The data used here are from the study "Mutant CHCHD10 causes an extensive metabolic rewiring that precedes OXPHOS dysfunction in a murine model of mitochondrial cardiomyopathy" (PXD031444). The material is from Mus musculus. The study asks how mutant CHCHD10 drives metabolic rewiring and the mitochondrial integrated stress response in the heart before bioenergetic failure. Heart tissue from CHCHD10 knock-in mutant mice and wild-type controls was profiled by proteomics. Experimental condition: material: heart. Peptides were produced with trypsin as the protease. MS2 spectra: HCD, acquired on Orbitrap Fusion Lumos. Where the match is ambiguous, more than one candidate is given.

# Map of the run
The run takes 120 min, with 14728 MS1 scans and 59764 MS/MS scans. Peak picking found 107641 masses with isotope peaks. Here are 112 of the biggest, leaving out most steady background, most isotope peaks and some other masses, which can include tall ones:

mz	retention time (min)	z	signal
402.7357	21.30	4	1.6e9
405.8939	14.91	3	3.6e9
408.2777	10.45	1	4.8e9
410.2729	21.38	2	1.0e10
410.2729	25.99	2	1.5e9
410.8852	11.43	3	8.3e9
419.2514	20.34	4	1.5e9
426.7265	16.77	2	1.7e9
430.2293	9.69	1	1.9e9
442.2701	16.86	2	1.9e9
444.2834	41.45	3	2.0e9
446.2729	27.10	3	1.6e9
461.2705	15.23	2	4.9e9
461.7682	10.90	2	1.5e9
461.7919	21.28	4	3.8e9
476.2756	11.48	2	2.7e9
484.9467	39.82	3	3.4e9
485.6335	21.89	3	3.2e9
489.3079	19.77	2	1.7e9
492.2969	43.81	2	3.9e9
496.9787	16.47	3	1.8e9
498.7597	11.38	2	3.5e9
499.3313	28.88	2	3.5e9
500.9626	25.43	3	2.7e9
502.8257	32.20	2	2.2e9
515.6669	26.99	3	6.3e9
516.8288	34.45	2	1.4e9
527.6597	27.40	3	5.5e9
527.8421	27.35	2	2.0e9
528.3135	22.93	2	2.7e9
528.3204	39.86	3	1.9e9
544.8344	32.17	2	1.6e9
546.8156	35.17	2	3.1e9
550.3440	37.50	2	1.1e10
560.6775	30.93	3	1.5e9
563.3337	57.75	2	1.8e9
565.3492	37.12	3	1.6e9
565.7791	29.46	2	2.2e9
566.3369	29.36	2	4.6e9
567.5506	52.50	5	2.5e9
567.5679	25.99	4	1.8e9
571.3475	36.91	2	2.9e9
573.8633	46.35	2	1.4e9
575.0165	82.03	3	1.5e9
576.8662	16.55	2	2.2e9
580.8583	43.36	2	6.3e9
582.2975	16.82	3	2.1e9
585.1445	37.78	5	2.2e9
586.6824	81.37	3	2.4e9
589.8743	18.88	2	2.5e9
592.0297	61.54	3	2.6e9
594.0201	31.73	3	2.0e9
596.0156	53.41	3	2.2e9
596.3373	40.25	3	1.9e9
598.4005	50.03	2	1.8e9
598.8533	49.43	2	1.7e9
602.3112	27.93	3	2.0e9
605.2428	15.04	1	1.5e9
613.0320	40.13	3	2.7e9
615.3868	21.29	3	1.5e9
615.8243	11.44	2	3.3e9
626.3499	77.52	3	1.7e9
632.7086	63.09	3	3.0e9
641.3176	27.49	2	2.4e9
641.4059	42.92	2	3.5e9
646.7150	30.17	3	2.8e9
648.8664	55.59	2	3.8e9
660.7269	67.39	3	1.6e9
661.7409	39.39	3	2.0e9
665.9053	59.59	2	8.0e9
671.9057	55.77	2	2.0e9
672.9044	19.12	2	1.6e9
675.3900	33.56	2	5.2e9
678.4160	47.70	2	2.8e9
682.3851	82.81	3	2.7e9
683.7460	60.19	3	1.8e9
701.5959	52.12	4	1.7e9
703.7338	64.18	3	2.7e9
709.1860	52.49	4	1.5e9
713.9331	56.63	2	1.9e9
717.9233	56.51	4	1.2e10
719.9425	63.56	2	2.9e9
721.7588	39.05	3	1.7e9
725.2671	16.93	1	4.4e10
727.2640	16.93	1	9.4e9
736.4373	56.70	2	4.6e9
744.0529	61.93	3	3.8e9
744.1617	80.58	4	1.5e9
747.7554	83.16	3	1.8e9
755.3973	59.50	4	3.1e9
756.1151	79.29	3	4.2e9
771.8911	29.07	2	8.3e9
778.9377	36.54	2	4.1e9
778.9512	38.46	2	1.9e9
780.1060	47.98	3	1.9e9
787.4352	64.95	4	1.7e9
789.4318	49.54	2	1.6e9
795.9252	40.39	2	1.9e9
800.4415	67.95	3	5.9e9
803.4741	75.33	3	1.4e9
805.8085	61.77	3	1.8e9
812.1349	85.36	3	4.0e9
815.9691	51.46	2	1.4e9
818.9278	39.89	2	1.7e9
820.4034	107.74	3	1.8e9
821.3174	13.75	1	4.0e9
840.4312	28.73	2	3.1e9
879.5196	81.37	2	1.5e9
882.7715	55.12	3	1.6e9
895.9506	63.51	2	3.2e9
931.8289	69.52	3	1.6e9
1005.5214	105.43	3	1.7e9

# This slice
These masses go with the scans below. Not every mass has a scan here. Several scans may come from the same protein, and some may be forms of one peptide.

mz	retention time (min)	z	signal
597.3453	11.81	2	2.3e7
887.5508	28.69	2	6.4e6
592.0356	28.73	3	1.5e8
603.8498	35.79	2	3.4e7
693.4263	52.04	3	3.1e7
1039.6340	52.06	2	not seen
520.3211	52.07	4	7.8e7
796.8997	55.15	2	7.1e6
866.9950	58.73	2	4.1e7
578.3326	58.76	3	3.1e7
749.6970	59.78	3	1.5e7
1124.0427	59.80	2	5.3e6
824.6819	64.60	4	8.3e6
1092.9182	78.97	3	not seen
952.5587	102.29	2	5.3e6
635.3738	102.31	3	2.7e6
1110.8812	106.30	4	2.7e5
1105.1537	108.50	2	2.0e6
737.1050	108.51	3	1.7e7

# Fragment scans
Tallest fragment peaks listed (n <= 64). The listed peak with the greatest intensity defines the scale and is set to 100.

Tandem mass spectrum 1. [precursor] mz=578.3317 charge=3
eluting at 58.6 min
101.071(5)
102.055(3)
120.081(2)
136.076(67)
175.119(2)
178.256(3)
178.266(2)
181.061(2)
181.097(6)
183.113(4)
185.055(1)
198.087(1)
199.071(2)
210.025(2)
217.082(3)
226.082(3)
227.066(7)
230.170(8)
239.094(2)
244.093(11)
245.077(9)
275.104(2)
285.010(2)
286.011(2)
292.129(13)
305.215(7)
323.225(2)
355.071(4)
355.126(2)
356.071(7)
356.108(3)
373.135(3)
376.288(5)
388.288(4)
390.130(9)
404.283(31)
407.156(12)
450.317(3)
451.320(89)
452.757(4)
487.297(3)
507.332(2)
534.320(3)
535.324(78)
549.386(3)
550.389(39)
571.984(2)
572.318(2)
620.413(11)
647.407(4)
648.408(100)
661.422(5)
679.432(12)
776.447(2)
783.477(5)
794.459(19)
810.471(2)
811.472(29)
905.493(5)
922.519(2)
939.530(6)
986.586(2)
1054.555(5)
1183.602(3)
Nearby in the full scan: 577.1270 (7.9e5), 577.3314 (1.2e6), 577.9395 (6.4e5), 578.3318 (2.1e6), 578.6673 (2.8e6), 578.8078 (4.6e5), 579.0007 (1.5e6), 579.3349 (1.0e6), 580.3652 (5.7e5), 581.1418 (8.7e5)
Proposed peptide: (+304.21)-VMIYQDEVK(+304.21)
Match confidence: 99%
Identified fragments:
451.32	y1
550.39	y2
679.43	y3
794.46	y4
922.52	y5
404.28	b1
535.32	b2
648.41	b3
811.47	b4
939.53	b5
1054.56	b6
1183.60	b7
661.42	y3-H2O
776.45	y4-H2O
905.49	y5-NH3
452.76	y5-H2O++
376.29	a1
507.33	a2
620.41	a3
783.48	a4
217.08	int. DE-CO
227.07	int. DE-H2O
244.09	int. QD
245.08	int. DE
292.13	int. YQ
355.13	int. QDE-H2O
373.14	int. QDE
407.16	int. YQD
101.07	imm(Q)
102.06	imm(E)
136.08	imm(Y)
305.22	cleaved tag

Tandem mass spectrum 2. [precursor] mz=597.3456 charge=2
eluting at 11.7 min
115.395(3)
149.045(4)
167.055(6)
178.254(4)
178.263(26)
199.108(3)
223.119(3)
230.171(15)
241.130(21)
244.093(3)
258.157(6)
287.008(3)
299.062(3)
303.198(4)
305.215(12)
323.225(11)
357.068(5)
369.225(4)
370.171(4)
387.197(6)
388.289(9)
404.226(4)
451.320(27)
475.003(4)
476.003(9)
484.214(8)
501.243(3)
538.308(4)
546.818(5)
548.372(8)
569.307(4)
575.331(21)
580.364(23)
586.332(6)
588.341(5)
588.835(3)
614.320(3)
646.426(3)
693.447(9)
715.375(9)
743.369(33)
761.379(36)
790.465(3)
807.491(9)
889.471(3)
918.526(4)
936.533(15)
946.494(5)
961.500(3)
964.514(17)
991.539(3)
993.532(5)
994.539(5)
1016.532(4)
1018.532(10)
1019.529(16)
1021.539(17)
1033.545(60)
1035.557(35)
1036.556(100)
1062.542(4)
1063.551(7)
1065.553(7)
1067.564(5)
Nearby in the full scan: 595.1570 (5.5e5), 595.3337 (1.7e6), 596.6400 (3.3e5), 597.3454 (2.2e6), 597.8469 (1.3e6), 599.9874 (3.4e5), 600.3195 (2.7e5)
Proposed peptide: TRENLEK(+304.21)
Match confidence: 99%
Identified fragments:
451.32	y1
580.36	y2
693.45	y3
807.49	y4
936.53	y5
546.82	y6++
258.16	b2
387.20	b3
501.24	b4
614.32	b5
743.37	b6
790.47	y4-NH3
918.53	y5-H2O
538.31	y6-NH3++
241.13	b2-NH3
370.17	b3-NH3
484.21	b4-NH3
586.33	a5
715.38	a6
588.34	precursor-H2O++
588.84	precursor-NH3++
305.22	cleaved tag

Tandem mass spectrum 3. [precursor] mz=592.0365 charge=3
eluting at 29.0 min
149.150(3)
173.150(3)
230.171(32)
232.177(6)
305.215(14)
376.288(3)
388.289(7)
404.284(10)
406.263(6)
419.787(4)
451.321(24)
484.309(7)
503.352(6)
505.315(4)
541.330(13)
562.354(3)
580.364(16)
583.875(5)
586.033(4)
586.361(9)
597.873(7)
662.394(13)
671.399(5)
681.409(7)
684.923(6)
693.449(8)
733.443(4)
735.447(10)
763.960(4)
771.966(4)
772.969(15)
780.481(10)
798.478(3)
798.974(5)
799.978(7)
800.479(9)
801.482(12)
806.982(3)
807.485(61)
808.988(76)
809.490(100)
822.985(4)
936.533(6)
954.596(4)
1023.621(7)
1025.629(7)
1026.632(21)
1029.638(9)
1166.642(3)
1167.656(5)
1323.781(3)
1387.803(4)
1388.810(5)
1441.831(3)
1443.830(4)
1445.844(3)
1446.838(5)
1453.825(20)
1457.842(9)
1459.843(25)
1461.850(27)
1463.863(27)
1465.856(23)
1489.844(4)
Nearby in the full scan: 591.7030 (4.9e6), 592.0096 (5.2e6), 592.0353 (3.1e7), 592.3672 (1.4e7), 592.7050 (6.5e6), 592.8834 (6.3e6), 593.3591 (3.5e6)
Proposed peptide: (+304.21)-TK(+304.21)ENLEK(+304.21)
Match confidence: 99%
Identified fragments:
451.32	y1
580.36	y2
693.45	y3
807.49	y4
936.53	y5
684.92	y6++
406.26	b1
419.79	b2++
484.31	b3++
541.33	b4++
597.87	b5++
1323.78	b6
662.39	b6++
562.35	y2-H2O
586.03	precursor-H2O+++
586.36	precursor-NH3+++
305.22	cleaved tag

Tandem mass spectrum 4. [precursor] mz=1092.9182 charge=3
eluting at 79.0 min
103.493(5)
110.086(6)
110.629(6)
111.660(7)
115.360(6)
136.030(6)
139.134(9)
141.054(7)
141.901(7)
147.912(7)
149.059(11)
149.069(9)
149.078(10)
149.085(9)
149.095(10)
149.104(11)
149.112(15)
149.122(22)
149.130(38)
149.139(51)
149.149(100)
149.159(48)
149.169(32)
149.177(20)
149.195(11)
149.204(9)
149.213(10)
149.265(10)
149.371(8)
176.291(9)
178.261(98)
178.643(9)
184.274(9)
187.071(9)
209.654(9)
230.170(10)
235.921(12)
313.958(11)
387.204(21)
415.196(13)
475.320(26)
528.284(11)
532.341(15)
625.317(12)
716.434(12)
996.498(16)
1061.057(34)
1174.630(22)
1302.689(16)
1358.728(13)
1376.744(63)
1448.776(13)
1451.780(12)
Proposed peptide: (+304.21)-GLGPSLTEDQPGPYLAPGLLGSNIHQQGR
Match confidence: 90%
Identified fragments:
625.32	y5
996.50	y9
1376.74	y13
475.32	b2
532.34	b3
716.43	b5
1174.63	b9
1302.69	b10
1358.73	y13-H2O
415.20	int. PGPY
528.28	int. PGPYL

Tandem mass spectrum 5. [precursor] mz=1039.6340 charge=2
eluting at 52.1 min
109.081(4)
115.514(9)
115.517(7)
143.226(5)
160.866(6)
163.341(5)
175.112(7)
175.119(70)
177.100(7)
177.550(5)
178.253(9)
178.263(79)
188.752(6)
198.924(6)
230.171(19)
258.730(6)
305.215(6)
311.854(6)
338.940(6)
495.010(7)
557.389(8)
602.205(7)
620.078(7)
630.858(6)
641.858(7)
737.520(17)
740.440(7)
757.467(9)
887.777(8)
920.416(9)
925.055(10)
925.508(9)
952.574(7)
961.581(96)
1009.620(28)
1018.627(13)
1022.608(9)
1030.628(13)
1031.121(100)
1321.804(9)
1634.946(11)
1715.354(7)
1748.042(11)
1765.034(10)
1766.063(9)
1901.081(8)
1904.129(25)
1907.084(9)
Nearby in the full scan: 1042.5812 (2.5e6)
Proposed peptide: (+304.21)-K(+304.21)LEVNEAELLRR
Match confidence: 99%
Identified fragments:
175.12	y1
557.39	y4
757.47	y6
737.52	b1
1321.80	b6
1634.95	b9
1748.04	b10
1904.13	b11
952.57	b11++
740.44	y6-NH3
1030.63	precursor-H2O++
1031.12	precursor-NH3++
305.22	cleaved tag

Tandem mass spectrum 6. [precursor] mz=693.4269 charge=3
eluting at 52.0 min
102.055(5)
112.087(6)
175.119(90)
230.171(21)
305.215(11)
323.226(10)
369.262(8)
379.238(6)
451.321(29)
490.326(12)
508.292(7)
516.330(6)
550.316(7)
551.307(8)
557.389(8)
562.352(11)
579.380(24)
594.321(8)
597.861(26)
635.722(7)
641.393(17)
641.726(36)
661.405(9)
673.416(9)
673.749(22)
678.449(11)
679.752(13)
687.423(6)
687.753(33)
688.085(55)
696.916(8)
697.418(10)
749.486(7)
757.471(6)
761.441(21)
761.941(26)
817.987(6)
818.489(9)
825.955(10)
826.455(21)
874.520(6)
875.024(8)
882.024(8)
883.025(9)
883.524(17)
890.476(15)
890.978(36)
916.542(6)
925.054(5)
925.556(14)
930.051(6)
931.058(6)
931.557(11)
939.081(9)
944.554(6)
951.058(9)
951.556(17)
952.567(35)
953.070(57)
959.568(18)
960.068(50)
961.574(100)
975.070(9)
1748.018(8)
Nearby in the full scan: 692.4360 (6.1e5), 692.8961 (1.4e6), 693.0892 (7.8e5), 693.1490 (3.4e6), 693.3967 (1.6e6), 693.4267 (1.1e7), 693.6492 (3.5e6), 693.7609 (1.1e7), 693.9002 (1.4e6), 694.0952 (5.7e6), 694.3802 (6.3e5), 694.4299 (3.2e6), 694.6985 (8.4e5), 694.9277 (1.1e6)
The same neutral mass as scan 5, at another charge and at about the same time. Shared peaks include scan 5's y1, y4 and y6.
Proposed peptide: (+304.21)-K(+304.21)LEVNEAELLRR
Match confidence: 99%
Identified fragments:
175.12	y1
557.39	y4
757.47	y6
379.24	y6++
550.32	y9++
369.26	b1++
490.33	b3++
661.41	b6++
696.92	b7++
761.44	b8++
817.99	b9++
874.52	b10++
687.42	precursor-H2O+++
687.75	precursor-NH3+++
102.06	imm(E)
112.09	imm(R-NH3)
305.22	cleaved tag
688.09	precursor-NH3+++ 13C
697.42	b7++ 13C
761.94	b8++ 13C
818.49	b9++ 13C
875.02	b10++ 13C

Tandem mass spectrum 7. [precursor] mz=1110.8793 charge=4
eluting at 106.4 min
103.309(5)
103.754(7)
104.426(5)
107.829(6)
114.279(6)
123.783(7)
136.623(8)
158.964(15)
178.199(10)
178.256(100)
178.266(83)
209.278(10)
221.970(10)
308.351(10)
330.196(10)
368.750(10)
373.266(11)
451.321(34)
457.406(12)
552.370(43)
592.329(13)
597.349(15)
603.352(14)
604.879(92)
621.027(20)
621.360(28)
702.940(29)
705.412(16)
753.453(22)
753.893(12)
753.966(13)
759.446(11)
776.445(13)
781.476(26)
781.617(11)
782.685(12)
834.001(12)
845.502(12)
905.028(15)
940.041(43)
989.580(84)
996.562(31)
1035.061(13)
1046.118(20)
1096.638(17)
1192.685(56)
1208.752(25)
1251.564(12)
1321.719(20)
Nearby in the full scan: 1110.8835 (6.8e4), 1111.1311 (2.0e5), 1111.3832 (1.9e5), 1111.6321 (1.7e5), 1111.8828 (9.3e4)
Proposed peptide: (+304.21)-SEAIAK(+304.21)PVTSNTAVLTTGLDLLDLSEPVSQTQTK(+304.21)
Match confidence: 90%
Identified fragments:
451.32	y1
552.37	y2
781.48	y4
996.56	y6
1192.69	y8
1321.72	y9
592.33	b3
705.41	b4
776.45	b5
1208.75	b6
604.88	b6++
702.94	b8++
753.45	b9++
940.04	b13++
989.58	b14++
1046.12	b15++
1096.64	b16++

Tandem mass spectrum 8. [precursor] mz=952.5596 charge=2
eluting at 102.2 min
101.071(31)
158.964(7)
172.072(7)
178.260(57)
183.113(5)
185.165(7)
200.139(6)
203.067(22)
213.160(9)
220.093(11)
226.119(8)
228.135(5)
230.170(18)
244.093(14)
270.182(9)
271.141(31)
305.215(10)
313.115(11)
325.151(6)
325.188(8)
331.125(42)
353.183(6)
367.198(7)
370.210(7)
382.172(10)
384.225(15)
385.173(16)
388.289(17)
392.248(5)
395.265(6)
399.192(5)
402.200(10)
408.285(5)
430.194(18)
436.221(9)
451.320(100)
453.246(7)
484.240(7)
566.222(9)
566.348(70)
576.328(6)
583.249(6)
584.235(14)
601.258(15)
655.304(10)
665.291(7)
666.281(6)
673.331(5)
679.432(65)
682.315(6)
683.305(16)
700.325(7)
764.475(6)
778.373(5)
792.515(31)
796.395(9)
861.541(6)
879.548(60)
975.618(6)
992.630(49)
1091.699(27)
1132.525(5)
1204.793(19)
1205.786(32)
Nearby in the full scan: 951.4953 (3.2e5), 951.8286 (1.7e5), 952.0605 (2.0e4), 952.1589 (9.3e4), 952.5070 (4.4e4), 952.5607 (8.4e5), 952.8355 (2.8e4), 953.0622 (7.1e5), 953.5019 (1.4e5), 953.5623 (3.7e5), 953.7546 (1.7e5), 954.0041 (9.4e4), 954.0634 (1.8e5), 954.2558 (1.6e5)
Proposed peptide: SDQVNGVLVLSLLDK(+304.21)
Match confidence: 99%
Identified fragments:
451.32	y1
566.35	y2
679.43	y3
792.52	y4
879.55	y5
992.63	y6
1091.70	y7
1204.79	y8
203.07	b2
331.13	b3
430.19	b4
601.26	b6
700.33	b7
861.54	y5-H2O
313.12	b3-H2O
583.25	b6-H2O
584.24	b6-NH3
682.32	b7-H2O
683.31	b7-NH3
402.20	a4
172.07	int. NG
185.17	int. VL-CO
200.14	int. QV-CO
213.16	int. VL
228.14	int. QV
244.09	int. DQ
270.18	int. GVL
271.14	int. VNG
370.21	int. VNGV
384.23	int. NGVL
101.07	imm(Q)
305.22	cleaved tag

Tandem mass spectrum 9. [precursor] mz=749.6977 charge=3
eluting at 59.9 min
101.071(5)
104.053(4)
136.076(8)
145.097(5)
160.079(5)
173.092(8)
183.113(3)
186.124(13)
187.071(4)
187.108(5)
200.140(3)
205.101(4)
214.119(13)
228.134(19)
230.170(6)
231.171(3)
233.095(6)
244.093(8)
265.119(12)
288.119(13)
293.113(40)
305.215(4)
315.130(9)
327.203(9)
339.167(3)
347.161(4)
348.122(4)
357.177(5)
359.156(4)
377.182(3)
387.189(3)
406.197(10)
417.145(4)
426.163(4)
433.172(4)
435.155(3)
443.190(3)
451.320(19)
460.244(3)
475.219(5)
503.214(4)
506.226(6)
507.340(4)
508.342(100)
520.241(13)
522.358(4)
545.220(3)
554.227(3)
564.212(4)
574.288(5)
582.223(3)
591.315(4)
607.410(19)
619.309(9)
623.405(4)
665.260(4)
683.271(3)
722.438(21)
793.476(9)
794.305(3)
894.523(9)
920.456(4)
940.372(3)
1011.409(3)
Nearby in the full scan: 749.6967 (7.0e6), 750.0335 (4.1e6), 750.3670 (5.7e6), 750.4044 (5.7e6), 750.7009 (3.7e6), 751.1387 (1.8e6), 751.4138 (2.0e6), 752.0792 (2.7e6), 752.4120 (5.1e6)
Proposed peptide: MTDSFTEQADQVTADVGK(+304.21)
Match confidence: 99%
Identified fragments:
451.32	y1
508.34	y2
607.41	y3
722.44	y4
793.48	y5
894.52	y6
233.10	b2
348.12	b3
435.16	b4
582.22	b5
683.27	b6
940.37	b8
1011.41	b9
417.15	b4-H2O
564.21	b5-H2O
665.26	b6-H2O
794.31	b7-H2O
205.10	a2
554.23	a5
145.10	int. TA-CO
173.09	int. TA
187.07	int. AD
200.14	int. QV-CO
228.13	int. QV
244.09	int. DQ
288.12	int. TAD
315.13	int. QAD
359.16	int. TEQ
387.19	int. VTAD
443.19	int. QADQ
506.23	int. FTEQ
101.07	imm(Q)
104.05	imm(M)
305.22	cleaved tag

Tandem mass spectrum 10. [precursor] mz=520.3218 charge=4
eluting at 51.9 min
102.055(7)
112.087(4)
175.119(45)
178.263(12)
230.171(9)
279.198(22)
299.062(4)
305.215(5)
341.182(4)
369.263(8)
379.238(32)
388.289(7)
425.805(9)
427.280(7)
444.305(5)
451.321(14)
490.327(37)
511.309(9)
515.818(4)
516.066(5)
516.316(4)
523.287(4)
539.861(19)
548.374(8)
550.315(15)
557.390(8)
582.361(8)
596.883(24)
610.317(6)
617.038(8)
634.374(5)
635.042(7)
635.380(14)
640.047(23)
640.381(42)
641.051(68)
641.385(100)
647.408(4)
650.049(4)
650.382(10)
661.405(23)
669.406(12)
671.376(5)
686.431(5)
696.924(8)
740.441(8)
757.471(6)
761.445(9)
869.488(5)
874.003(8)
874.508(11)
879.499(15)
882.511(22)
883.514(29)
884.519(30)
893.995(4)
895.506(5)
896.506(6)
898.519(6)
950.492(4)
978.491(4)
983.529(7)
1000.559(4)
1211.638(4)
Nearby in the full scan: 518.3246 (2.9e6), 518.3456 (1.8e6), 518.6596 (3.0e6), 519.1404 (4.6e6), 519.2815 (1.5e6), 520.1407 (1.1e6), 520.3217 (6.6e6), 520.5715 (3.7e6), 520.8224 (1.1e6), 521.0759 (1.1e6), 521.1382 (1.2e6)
Same neutral mass as scan 6, in a different charge state and at about the same time. Recurring here: that scan's b6++, b7++, b8++, y1, y4, y6, y6++ and y9++.
Proposed peptide: (+304.21)-K(+304.21)LEVNEAELLRR
Match confidence: 99%
Identified fragments:
175.12	y1
444.31	y3
557.39	y4
279.20	y4++
686.43	y5
757.47	y6
379.24	y6++
1000.56	y8
550.32	y9++
671.38	y11++
369.26	b1++
425.81	b2++
490.33	b3++
539.86	b4++
596.88	b5++
661.41	b6++
696.92	b7++
761.45	b8++
427.28	y3-NH3
669.41	y5-NH3
740.44	y6-NH3
869.49	y7-NH3
983.53	y8-NH3
1211.64	y10-NH3
515.82	precursor-H2O++++
516.07	precursor-NH3++++
102.06	imm(E)
112.09	imm(R-NH3)
305.22	cleaved tag
516.32	precursor-NH3++++ 13C

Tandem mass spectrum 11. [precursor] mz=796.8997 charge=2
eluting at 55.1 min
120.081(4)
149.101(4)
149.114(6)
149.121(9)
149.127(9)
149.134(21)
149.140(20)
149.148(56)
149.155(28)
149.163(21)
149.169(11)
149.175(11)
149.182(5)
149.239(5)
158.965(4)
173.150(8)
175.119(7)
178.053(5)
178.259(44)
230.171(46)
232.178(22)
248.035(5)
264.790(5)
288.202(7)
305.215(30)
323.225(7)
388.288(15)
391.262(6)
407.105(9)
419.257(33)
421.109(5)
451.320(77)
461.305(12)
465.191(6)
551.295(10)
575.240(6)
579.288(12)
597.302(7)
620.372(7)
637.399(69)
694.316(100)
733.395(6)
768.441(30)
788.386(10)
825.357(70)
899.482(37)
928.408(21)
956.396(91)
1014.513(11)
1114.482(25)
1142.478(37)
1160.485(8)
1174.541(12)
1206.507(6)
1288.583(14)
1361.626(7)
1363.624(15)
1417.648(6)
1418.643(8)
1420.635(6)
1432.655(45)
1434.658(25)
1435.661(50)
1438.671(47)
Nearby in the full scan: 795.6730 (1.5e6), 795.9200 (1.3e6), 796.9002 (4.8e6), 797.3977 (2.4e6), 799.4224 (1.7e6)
Proposed peptide: (+304.21)-NC(+57.02)DMMWK(+304.21)
Match confidence: 99%
Identified fragments:
451.32	y1
637.40	y2
768.44	y3
899.48	y4
1014.51	y5
1174.54	y6
419.26	b1
579.29	b2
694.32	b3
825.36	b4
956.40	b5
1142.48	b6
620.37	y2-NH3
391.26	a1
551.30	a2
928.41	a5
1114.48	a6
788.39	precursor-NH3++
407.11	int. C(+57.02)DM
305.22	cleaved tag

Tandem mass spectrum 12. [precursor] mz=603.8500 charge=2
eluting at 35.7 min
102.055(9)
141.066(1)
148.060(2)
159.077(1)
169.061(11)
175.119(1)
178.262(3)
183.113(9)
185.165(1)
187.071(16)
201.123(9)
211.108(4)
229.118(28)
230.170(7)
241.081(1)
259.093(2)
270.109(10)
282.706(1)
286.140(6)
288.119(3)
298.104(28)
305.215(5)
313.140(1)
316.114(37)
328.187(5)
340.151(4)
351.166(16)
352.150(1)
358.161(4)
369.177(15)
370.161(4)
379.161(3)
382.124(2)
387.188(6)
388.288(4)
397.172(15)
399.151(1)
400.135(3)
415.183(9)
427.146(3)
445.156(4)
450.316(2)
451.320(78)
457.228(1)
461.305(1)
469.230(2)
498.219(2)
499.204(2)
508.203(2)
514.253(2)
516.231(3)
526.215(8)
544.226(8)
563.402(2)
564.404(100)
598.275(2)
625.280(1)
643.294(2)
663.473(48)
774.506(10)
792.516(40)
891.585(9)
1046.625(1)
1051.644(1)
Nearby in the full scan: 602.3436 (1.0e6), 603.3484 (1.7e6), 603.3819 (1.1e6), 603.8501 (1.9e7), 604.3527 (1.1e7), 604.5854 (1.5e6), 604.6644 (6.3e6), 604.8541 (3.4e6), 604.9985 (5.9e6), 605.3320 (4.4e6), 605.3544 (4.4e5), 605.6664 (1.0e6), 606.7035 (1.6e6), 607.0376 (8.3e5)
Proposed peptide: EGEVEVLK(+304.21)
Match confidence: 99%
Identified fragments:
451.32	y1
564.40	y2
663.47	y3
792.52	y4
891.59	y5
187.07	b2
316.11	b3
415.18	b4
544.23	b5
643.29	b6
774.51	y4-H2O
169.06	b2-H2O
298.10	b3-H2O
397.17	b4-H2O
526.22	b5-H2O
625.28	b6-H2O
102.06	a1
159.08	a2
288.12	a3
387.19	a4
516.23	a5
201.12	int. EV-CO
211.11	int. EV-H2O
229.12	int. EV
286.14	int. GEV
328.19	int. VEV
340.15	int. EVE-H2O
358.16	int. EVE
457.23	int. EVEV
305.22	cleaved tag

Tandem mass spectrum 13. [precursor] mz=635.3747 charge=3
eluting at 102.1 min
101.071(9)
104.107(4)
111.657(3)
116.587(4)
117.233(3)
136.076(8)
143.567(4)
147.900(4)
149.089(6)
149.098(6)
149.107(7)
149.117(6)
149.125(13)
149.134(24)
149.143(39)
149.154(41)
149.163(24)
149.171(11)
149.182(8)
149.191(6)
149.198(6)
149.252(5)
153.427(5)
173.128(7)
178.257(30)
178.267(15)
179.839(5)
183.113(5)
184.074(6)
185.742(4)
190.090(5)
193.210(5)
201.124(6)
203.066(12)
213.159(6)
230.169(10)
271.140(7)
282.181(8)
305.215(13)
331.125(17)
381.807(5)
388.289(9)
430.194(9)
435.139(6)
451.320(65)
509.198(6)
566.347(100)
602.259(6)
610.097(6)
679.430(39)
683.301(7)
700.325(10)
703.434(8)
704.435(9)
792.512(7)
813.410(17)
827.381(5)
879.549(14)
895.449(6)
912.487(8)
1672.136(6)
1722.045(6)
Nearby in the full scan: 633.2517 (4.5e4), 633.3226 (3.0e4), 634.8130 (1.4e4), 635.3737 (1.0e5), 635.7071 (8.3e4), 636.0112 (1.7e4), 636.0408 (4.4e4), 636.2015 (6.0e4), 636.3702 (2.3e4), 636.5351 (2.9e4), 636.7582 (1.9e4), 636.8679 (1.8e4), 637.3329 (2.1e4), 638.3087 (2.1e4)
The same neutral mass as scan 8, in a different charge state and at about the same time. Shared peaks include that scan's b3, b4, b7, y1, y2, y3, y4 and y5.
Proposed peptide: SDQVNGVLVLSLLDK(+304.21)
Match confidence: 99%
Identified fragments:
451.32	y1
566.35	y2
679.43	y3
792.51	y4
879.55	y5
203.07	b2
331.13	b3
430.19	b4
700.33	b7
813.41	b8
912.49	b9
683.30	b7-NH3
895.45	b9-NH3
173.13	int. LS-CO
183.11	int. LS-H2O
201.12	int. LS
213.16	int. VL
271.14	int. VNG
101.07	imm(Q)
305.22	cleaved tag

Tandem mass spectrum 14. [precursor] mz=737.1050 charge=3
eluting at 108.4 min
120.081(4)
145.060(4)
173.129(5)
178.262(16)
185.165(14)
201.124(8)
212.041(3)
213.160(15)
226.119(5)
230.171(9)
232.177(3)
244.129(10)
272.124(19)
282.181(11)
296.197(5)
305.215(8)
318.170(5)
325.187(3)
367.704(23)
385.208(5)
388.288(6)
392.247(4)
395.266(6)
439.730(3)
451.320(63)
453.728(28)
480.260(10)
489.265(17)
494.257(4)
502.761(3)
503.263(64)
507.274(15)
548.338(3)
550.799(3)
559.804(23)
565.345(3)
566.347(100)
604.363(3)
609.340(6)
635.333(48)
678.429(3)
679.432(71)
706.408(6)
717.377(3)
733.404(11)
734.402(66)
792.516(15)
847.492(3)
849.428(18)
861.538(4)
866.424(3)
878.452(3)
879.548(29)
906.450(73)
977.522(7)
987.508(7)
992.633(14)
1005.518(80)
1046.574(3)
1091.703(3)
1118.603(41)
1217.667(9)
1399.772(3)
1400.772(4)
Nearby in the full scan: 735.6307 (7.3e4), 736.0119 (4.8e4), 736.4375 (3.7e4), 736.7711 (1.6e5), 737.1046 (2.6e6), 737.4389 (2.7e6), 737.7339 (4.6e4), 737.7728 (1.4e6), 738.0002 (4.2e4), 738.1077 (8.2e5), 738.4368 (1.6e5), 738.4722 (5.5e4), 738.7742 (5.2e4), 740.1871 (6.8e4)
Compared with scan 8, the neutral mass is about 305.19 Da heavier. The peaks in common include that scan's y1, y2, y3, y4, y5, y6 and y7. Moved by the same mass: that scan's b6 to 906.45, b7 to 1005.52.
Proposed peptide: (+304.21)-SDQVN(+0.98)GVLVLSLLDK(+304.21)
Match confidence: 99%
Identified fragments:
451.32	y1
566.35	y2
679.43	y3
792.52	y4
879.55	y5
992.63	y6
1091.70	y7
392.25	b1
507.27	b2
635.33	b3
734.40	b4
849.43	b5
906.45	b6
1005.52	b7
1118.60	b8
1217.67	b9
548.34	y2-H2O
861.54	y5-H2O
489.27	b2-H2O
717.38	b4-NH3
987.51	b7-H2O
1399.77	b11-H2O
1400.77	b11-NH3
706.41	a4
878.45	a6
977.52	a7
173.13	int. LS-CO
185.17	int. VL-CO
201.12	int. LS
213.16	int. VL
272.12	int. VN(+0.98)G
385.21	int. N(+0.98)GVL
305.22	cleaved tag

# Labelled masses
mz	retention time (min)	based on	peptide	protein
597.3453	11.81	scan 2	TRENLEK(+304.21)	Cavin1
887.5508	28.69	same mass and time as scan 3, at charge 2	(+304.21)-TK(+304.21)ENLEK(+304.21)	Cavin1
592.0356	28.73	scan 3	(+304.21)-TK(+304.21)ENLEK(+304.21)	Cavin1
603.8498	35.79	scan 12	EGEVEVLK(+304.21)	Cavin1
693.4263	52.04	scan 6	(+304.21)-K(+304.21)LEVNEAELLRR	Cavin1
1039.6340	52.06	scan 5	(+304.21)-K(+304.21)LEVNEAELLRR	Cavin1
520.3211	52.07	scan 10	(+304.21)-K(+304.21)LEVNEAELLRR	Cavin1
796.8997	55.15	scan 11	(+304.21)-NC(+57.02)DMMWK(+304.21)	Qdpr
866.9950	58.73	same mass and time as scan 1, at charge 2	(+304.21)-VMIYQDEVK(+304.21)	Cavin1
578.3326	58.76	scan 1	(+304.21)-VMIYQDEVK(+304.21)	Cavin1
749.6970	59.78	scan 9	MTDSFTEQADQVTADVGK(+304.21)	Qdpr
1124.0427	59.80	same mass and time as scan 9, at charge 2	MTDSFTEQADQVTADVGK(+304.21)	Qdpr
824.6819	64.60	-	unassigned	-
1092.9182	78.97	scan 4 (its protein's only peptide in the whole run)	(+304.21)-GLGPSLTEDQPGPYLAPGLLGSNIHQQGR	Bad (rests on one peptide)
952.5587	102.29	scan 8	SDQVNGVLVLSLLDK(+304.21)	Cavin1
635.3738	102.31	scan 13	SDQVNGVLVLSLLDK(+304.21)	Cavin1
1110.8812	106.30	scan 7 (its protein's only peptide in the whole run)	(+304.21)-SEAIAK(+304.21)PVTSNTAVLTTGLDLLDLSEPVSQTQTK(+304.21)	Pex5l (rests on one peptide)
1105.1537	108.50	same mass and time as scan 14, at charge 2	(+304.21)-SDQVN(+0.98)GVLVLSLLDK(+304.21)	Cavin1
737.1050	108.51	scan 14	(+304.21)-SDQVN(+0.98)GVLVLSLLDK(+304.21)	Cavin1

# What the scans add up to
- Scans 1, 2, 3, 5, 6, 8, 10, 12, 13 and 14: 6 peptides of Caveolae-associated protein 1 (Cavin1, O54724). These scans cover residues 48-62, 139-150, 155-163, 250-256, 261-267 and 332-339 of its 392 residues.
- Scans 9 and 11: 2 peptides of Dihydropteridine reductase (Qdpr, Q8BVI4). These scans cover residues 53-70 and 100-106 of its 241 residues.